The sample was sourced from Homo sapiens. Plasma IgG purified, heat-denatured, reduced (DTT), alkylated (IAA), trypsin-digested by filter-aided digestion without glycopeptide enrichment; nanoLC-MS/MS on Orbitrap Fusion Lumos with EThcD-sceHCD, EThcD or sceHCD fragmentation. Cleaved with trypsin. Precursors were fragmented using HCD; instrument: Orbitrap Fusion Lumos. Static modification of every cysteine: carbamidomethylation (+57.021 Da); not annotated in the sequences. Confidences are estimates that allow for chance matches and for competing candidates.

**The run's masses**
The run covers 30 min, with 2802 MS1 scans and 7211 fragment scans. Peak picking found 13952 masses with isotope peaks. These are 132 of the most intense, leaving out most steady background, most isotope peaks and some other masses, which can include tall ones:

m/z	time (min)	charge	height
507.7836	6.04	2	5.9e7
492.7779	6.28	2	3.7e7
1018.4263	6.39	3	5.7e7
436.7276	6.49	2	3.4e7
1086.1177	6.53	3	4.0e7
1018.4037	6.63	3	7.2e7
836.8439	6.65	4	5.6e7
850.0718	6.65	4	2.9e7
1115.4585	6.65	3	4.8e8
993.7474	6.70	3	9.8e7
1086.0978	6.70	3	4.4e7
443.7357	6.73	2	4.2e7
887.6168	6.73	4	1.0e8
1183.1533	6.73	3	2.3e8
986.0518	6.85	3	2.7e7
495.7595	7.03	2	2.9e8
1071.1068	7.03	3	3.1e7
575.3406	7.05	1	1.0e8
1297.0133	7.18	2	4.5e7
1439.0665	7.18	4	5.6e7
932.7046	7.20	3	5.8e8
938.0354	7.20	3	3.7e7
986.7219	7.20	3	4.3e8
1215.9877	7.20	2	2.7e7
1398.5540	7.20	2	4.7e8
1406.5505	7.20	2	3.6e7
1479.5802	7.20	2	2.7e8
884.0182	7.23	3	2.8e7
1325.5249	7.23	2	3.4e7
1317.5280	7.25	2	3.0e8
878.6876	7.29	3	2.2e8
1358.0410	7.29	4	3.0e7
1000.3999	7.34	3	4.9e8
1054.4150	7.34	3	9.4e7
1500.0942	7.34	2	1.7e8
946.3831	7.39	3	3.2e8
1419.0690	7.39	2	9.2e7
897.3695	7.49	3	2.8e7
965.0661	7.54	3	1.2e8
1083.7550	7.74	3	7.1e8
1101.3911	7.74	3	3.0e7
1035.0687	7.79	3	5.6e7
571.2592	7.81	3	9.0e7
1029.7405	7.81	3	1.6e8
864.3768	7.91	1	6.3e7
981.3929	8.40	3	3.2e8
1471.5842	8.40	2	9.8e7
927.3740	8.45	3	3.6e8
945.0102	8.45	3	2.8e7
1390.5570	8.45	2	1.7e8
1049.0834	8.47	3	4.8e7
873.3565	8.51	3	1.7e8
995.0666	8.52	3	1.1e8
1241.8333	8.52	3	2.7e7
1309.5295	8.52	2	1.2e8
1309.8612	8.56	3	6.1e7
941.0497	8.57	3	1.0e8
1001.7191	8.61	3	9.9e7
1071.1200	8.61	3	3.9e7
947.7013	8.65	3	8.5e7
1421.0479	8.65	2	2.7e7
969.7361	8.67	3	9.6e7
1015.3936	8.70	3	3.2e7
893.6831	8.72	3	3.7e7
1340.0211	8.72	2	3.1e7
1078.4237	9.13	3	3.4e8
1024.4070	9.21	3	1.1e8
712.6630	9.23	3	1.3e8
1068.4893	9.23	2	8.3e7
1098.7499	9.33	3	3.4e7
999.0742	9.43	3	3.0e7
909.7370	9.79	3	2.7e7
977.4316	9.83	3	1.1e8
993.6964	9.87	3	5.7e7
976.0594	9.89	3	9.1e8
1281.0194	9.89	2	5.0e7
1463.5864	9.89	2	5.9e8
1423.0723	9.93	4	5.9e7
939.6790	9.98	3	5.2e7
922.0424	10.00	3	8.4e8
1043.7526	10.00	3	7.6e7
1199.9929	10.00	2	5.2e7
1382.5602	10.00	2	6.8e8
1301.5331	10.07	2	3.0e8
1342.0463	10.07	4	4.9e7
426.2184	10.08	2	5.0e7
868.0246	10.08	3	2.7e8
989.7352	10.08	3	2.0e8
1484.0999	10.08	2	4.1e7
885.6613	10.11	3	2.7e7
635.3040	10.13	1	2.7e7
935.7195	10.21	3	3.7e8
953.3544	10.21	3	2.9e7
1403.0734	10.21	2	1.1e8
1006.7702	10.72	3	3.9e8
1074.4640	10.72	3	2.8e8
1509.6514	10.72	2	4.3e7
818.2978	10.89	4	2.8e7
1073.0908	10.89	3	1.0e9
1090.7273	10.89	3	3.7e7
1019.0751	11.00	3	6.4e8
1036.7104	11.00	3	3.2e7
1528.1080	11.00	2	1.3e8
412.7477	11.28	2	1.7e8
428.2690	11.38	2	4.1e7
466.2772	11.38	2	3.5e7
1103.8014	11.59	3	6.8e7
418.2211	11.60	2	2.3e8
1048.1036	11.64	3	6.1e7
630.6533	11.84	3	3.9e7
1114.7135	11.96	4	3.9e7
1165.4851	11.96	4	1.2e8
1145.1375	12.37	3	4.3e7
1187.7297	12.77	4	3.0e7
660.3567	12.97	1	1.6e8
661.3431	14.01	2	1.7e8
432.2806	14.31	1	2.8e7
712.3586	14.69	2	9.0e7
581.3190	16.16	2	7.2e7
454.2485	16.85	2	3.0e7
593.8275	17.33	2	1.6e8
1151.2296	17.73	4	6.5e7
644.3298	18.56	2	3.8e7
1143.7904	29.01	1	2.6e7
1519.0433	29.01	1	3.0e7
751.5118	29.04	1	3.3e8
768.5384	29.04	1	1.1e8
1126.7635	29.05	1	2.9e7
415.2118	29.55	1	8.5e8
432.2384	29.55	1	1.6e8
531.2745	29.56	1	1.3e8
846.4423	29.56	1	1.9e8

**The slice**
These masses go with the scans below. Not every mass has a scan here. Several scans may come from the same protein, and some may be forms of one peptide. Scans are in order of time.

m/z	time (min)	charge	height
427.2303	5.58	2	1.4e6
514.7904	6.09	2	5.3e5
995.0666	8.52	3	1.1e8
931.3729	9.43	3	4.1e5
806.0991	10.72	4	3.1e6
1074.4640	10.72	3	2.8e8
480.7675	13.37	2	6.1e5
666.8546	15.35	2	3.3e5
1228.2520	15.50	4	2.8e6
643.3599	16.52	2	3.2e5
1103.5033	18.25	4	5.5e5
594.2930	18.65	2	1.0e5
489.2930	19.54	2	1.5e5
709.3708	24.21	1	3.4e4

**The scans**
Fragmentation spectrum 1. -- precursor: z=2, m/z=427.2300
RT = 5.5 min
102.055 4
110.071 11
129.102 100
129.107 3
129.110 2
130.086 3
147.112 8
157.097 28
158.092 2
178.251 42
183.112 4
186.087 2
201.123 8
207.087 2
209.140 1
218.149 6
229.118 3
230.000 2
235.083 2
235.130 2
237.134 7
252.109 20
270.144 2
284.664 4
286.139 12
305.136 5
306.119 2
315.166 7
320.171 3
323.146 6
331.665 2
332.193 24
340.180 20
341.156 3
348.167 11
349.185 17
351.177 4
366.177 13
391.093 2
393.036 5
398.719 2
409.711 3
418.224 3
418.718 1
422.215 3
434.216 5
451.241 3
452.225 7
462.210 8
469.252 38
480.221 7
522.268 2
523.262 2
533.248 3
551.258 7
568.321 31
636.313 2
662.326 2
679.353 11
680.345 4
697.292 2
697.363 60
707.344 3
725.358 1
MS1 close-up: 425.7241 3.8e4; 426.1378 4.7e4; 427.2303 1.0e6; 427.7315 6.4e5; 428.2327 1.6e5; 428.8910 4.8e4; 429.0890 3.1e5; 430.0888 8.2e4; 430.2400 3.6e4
Peptide: GVEVHNAK, 0.99
Explained peaks:
147.112 y1+
218.149 y2+
332.193 y3+
469.252 y4+
235.130 y4++
568.321 y5+
284.664 y5++
697.363 y6+
349.185 y6++
398.719 y7++
157.097 b2+
286.139 b3+
522.268 b5+
636.313 b6+
707.344 b7+
130.086 y1-NH3+
201.123 y2-NH3+
315.166 y3-NH3+
451.241 y4-H2O+
452.225 y4-NH3+
679.353 y6-H2O+
340.180 y6-H2O++
129.102 a2+
418.224 p-H2O++
418.718 p-NH3++
158.092 internal NA-CO
186.087 internal NA
209.140 internal VH-CO
229.118 internal VE
237.134 internal VH
252.109 internal HN
323.146 internal HNA
348.167 internal EVH-H2O
351.177 internal VHN
366.177 internal EVH
422.215 internal VHNA
480.221 internal EVHN
102.055 E immonium
110.071 H immonium

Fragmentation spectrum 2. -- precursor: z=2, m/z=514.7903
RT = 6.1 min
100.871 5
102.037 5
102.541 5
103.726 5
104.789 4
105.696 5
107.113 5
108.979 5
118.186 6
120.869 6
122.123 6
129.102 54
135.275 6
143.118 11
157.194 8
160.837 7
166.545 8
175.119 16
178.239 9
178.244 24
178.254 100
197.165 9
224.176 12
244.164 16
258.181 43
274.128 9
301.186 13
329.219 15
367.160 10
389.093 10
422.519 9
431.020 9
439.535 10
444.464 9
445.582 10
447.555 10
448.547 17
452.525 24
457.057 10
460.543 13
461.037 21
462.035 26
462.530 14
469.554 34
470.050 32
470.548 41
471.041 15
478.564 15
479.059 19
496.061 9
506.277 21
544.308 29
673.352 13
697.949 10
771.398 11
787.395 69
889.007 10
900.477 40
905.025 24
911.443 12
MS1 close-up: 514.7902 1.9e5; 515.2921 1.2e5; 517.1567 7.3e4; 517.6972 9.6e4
Peptide: none found

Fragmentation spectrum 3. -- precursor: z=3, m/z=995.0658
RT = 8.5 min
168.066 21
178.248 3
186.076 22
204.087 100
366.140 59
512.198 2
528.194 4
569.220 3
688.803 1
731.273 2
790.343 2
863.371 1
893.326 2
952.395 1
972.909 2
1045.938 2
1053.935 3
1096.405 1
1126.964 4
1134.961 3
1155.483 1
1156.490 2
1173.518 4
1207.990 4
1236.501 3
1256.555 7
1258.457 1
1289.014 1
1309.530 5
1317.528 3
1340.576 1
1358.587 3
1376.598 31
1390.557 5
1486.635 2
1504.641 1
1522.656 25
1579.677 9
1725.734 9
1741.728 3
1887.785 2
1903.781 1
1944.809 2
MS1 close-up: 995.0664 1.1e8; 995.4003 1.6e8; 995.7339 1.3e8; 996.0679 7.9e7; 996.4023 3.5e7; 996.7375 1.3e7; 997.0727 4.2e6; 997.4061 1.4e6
Peptide: no confident match

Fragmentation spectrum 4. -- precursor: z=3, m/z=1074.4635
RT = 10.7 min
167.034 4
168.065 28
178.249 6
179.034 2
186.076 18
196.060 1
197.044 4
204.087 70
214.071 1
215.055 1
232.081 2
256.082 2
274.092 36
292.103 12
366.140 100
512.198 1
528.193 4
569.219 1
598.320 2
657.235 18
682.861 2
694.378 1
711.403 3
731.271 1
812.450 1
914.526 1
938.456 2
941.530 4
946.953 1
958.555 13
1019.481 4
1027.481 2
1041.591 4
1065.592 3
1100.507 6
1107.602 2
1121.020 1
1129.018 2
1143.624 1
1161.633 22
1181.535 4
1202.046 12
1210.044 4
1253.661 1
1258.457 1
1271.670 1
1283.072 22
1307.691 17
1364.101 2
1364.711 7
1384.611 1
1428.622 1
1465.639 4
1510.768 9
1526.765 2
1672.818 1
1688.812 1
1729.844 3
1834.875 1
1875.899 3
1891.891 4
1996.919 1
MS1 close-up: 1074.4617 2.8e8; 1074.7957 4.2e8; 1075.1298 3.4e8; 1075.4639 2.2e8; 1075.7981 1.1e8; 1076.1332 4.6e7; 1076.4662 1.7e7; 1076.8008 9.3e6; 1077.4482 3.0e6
Peptide: TPLTAN(HexNAc5Hex5Fuc1NeuAc1)ITK, 0.90
Explained peaks:
598.320 b6+
711.403 b7+
812.450 b8+
694.378 b7-NH3+
168.065 HexNAc-2H2O oxonium
186.076 HexNAc-H2O oxonium
204.087 HexNAc oxonium
274.092 NeuAc-H2O oxonium
292.103 NeuAc oxonium
366.140 HexHexNAc oxonium
512.198 HexHexNAcFuc oxonium
528.193 Hex2HexNAc oxonium
657.235 HexHexNAcNeuAc oxonium
682.861 Y2++
958.555 Y0+
1161.633 Y1+
1307.691 Y1+Fuc+
1364.711 Y2+
1510.768 Y2+Fuc+
1526.765 Y3+
1688.812 Y4+

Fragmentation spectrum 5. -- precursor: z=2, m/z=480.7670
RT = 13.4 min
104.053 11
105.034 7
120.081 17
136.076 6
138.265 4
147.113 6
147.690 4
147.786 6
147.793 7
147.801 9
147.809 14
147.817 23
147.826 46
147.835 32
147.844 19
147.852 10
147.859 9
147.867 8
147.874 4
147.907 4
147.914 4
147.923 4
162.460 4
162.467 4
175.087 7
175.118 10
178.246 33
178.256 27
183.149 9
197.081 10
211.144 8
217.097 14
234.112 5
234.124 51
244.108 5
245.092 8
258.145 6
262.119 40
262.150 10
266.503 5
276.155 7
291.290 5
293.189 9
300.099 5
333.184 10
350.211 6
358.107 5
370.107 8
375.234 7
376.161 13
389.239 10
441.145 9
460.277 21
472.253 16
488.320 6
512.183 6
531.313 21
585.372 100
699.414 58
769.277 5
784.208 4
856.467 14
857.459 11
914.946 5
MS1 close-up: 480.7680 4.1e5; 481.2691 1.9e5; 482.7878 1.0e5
Peptide: NFNPIISR, 0.99
Explained peaks:
175.118 y1+
262.150 y2+
375.234 y3+
488.320 y4+
585.372 y5+
293.189 y5++
699.414 y6+
350.211 y6++
262.119 b2+
376.161 b3+
244.108 b2-H2O+
245.092 b2-NH3+
234.124 a2+
472.253 p-NH3++
183.149 internal PI-CO
211.144 internal PI
120.081 F immonium

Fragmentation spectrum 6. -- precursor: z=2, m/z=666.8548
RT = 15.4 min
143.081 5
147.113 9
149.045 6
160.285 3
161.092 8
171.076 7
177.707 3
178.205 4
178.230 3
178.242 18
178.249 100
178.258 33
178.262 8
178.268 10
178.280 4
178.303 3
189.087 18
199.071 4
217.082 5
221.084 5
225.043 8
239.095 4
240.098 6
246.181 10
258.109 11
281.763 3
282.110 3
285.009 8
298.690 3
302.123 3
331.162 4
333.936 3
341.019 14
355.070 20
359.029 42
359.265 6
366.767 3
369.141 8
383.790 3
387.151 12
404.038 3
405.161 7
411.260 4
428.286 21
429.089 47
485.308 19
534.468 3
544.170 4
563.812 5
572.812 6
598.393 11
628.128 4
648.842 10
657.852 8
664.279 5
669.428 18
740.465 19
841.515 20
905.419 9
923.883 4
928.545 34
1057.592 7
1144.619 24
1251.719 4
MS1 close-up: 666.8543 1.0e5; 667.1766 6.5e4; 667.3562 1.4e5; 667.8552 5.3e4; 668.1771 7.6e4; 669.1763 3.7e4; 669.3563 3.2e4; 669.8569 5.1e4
Peptide: no peptide assigned

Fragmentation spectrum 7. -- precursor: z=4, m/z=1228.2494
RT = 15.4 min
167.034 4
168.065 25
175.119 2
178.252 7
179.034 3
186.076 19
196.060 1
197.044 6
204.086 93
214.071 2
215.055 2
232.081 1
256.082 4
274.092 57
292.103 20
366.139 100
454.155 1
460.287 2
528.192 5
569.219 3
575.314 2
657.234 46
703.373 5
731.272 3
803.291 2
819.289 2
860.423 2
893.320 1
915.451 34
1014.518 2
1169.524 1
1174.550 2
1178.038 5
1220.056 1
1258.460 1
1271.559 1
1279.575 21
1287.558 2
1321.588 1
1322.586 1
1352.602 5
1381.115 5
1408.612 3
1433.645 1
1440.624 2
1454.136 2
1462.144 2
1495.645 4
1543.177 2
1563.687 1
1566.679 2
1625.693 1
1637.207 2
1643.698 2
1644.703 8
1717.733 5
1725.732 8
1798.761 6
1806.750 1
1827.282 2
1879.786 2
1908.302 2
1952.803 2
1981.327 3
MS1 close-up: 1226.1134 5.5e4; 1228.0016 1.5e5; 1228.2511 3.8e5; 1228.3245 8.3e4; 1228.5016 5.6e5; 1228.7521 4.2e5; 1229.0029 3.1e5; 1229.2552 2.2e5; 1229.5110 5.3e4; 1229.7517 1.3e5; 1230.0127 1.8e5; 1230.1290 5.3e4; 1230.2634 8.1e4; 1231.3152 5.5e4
Peptide: GLTFQQN(HexNAc5Hex5Fuc1NeuAc2)ASSM(ox)CVPDQDTAIR at M+1, 0.90
Explained peaks:
175.119 y1+
460.287 y4+
575.314 y5+
703.373 y6+
915.451 y8+
1014.518 y9+
1174.550 y10+
1321.588 y11+
1408.612 y12+
1495.645 y13+
1566.679 y14+
860.423 b8+
1440.624 b13+
168.065 HexNAc-2H2O oxonium
186.076 HexNAc-H2O oxonium
204.086 HexNAc oxonium
274.092 NeuAc-H2O oxonium
292.103 NeuAc oxonium
366.139 HexHexNAc oxonium
528.192 Hex2HexNAc oxonium
657.234 HexHexNAcNeuAc oxonium
1178.038 Y0++
1279.575 Y1++
1352.602 Y1+Fuc++
1381.115 Y2++
1454.136 Y2+Fuc++
1462.144 Y3++
1543.177 Y4++
1322.586 y11+ iso1

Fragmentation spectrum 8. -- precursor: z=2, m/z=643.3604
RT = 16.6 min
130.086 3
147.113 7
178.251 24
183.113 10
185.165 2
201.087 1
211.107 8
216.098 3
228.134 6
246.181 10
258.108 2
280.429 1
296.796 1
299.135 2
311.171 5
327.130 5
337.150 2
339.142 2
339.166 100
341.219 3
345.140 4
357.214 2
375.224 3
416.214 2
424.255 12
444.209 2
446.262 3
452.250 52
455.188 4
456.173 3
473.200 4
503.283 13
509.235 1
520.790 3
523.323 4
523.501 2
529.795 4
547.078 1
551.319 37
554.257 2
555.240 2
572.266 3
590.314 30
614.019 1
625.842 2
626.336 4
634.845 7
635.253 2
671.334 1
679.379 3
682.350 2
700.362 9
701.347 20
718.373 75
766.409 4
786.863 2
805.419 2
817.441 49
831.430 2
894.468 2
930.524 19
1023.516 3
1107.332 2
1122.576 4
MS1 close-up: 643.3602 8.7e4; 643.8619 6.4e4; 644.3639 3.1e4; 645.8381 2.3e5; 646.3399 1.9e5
Peptide: QVQLVQSGAEVK, 0.99
Explained peaks:
147.113 y1+
246.181 y2+
375.224 y3+
446.262 y4+
503.283 y5+
590.314 y6+
718.373 y7+
817.441 y8+
930.524 y9+
529.795 y10++
228.134 b2+
130.086 y1-NH3+
357.214 y3-H2O+
700.362 y7-H2O+
701.347 y7-NH3+
520.790 y10-H2O++
211.107 b2-NH3+
339.166 b3-NH3+
452.250 b4-NH3+
551.319 b5-NH3+
679.379 b6-NH3+
766.409 b7-NH3+
894.468 b9-NH3+
1023.516 b10-NH3+
1122.576 b11-NH3+
634.845 p-NH3++
201.087 internal AE
216.098 internal QS
258.108 internal GAE
341.219 internal VQL
345.140 internal SGAE

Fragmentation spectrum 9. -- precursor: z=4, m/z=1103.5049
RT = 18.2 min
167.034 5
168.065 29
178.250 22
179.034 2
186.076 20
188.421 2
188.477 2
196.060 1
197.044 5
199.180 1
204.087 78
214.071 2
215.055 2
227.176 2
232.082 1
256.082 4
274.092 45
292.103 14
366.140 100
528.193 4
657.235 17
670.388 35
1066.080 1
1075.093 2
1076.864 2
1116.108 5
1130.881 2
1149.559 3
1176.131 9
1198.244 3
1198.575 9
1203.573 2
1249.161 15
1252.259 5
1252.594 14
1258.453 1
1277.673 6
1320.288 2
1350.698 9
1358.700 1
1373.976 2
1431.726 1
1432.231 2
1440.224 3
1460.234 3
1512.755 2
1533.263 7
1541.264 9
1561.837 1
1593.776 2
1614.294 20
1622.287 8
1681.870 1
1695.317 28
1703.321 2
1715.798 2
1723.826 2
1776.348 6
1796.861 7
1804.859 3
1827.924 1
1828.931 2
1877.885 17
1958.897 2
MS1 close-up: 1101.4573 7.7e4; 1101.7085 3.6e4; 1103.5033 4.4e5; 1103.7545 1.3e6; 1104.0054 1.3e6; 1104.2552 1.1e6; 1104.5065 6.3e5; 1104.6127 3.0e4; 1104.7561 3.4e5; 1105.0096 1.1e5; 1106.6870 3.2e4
Peptide: none found

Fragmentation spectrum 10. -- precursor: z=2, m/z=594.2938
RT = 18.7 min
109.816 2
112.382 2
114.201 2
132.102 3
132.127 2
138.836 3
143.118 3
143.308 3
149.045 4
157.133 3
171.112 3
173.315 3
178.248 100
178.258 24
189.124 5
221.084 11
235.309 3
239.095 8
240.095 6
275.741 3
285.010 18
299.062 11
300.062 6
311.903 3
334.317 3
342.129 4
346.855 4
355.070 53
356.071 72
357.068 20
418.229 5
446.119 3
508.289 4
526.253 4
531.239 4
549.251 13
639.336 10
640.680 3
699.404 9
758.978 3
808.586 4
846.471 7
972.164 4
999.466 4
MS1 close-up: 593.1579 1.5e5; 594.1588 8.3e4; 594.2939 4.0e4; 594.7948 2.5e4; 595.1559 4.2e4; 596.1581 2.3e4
Peptide: LADDVDLEQVA, 0.35 / anything else, 0.65
Explained peaks:
189.124 y2+
999.466 b9+
171.112 y2-H2O+
157.133 a2+

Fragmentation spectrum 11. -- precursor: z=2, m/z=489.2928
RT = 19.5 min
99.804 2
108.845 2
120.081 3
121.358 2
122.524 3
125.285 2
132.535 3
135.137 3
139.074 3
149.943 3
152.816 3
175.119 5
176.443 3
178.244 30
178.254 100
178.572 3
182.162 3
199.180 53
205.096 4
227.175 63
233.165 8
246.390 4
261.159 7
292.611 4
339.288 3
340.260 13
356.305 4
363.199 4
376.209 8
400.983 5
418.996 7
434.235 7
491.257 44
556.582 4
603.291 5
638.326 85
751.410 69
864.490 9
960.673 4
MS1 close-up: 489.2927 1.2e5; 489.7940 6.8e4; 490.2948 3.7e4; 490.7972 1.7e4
Peptide: unidentified

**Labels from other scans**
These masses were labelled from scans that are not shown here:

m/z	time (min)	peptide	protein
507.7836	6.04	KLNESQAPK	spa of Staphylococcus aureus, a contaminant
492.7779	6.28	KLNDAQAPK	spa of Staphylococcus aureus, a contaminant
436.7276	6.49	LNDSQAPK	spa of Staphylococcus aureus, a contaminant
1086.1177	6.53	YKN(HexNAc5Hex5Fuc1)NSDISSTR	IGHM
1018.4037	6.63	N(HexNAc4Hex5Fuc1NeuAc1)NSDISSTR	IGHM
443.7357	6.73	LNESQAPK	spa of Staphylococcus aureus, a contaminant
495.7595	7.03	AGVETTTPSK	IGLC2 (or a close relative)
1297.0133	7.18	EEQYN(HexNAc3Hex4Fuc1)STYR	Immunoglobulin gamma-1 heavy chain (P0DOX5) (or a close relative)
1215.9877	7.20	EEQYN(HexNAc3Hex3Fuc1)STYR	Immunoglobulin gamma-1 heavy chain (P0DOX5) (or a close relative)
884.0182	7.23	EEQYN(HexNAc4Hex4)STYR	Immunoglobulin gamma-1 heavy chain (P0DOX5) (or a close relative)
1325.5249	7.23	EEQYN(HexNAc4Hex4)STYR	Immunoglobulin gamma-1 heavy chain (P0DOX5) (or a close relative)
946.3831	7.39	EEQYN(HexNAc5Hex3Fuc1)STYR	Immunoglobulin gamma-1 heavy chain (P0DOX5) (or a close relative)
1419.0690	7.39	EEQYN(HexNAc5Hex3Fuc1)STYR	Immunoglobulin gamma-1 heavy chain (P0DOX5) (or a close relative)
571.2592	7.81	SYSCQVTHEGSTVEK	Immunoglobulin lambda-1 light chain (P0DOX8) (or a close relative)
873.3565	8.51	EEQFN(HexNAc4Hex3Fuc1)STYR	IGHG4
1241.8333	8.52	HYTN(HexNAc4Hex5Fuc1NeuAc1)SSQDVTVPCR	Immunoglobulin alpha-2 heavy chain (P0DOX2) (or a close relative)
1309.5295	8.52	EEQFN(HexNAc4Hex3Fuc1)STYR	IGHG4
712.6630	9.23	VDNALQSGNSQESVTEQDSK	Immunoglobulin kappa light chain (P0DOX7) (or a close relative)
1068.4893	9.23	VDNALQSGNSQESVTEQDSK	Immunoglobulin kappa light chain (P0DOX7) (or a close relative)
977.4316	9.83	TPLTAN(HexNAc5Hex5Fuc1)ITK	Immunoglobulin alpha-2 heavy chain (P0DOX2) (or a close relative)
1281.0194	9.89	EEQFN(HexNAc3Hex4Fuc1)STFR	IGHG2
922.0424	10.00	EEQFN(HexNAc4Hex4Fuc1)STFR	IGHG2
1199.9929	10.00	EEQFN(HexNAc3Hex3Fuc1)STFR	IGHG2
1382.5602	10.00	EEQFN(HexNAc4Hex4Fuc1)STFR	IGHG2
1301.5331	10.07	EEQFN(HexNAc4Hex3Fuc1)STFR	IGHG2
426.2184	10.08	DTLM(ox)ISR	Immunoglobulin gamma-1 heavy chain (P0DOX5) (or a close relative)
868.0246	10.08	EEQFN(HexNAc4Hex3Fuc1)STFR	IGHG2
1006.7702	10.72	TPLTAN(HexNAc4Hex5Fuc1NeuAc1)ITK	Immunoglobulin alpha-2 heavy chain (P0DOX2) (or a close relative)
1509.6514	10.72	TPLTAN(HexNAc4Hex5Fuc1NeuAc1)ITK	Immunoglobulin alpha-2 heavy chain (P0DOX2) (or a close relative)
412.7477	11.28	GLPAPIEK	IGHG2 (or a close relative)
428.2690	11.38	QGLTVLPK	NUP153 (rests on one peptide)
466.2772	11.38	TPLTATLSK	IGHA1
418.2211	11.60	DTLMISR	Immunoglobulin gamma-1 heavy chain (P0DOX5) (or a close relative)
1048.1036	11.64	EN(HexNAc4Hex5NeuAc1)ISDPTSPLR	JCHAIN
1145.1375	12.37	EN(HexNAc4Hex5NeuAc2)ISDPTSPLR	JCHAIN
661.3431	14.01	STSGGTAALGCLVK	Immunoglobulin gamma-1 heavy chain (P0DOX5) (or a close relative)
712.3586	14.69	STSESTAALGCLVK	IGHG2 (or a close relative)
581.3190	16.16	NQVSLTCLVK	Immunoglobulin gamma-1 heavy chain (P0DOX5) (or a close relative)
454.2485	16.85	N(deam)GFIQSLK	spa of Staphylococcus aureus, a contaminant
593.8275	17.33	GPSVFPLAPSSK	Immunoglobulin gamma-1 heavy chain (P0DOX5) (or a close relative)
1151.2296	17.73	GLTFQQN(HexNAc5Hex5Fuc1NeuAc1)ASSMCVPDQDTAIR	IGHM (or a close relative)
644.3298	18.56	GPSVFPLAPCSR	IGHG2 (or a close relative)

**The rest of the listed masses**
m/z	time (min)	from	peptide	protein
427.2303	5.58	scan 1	GVEVHNAK	Immunoglobulin gamma-1 heavy chain (P0DOX5) (or a close relative)
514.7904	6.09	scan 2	not assigned	-
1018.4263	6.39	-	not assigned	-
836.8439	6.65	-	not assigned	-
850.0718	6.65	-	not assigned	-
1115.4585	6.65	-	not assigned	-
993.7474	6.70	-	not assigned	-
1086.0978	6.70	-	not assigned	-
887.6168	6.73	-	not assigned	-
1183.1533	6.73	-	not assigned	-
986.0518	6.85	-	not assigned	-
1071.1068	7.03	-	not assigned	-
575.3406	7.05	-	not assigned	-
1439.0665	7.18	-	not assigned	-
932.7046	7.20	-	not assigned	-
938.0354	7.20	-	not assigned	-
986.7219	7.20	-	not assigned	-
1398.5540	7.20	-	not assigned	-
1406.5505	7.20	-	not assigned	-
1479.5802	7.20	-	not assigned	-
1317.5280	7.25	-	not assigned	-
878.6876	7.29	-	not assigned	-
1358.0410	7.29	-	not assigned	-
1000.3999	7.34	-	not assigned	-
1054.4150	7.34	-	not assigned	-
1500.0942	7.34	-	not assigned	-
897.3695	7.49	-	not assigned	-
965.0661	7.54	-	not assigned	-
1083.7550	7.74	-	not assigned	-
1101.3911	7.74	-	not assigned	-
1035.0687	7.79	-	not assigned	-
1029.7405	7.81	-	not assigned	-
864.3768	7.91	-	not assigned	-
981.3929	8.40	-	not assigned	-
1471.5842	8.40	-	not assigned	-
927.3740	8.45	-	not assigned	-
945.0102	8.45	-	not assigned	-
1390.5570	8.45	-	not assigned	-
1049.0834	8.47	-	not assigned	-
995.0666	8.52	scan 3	not assigned	-
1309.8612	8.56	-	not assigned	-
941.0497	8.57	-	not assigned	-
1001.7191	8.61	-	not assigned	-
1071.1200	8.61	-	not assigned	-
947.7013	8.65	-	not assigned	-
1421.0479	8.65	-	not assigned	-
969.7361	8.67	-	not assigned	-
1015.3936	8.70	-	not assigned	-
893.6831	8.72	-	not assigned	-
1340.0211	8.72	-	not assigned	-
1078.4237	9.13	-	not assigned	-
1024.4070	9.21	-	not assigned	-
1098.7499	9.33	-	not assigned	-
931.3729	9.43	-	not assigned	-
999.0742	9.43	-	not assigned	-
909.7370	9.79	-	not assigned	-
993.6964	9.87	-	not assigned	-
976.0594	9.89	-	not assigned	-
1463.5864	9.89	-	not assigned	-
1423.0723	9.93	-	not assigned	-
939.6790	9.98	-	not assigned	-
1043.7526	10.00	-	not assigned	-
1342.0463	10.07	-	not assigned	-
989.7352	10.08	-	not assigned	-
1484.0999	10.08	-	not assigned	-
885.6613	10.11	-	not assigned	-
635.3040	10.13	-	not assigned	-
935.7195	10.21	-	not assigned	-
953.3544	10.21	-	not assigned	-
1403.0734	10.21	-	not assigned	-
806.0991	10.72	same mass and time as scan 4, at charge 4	TPLTAN(HexNAc5Hex5Fuc1NeuAc1)ITK	Immunoglobulin alpha-2 heavy chain (P0DOX2) (or a close relative)
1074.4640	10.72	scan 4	TPLTAN(HexNAc5Hex5Fuc1NeuAc1)ITK	Immunoglobulin alpha-2 heavy chain (P0DOX2) (or a close relative)
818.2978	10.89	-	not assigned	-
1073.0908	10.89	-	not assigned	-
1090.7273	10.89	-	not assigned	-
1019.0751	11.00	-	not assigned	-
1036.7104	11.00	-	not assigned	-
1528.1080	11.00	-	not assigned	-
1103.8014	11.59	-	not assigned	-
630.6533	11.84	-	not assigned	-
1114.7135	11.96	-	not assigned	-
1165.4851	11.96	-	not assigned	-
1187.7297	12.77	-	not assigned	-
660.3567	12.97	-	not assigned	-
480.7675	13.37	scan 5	NFNPIISR	NQO1
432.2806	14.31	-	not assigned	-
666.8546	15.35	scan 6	not assigned	-
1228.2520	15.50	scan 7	GLTFQQN(HexNAc5Hex5Fuc1NeuAc2)ASSM(ox)CVPDQDTAIR at M+1	IGHM (or a close relative)
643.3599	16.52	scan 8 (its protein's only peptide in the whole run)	QVQLVQSGAEVK	IGHV1-18 (or a close relative) (rests on one peptide)
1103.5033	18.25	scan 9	not assigned	-
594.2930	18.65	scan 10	LADDVDLEQVA (only a guess)	VCP, if the peptide is right
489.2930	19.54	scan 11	not assigned	-
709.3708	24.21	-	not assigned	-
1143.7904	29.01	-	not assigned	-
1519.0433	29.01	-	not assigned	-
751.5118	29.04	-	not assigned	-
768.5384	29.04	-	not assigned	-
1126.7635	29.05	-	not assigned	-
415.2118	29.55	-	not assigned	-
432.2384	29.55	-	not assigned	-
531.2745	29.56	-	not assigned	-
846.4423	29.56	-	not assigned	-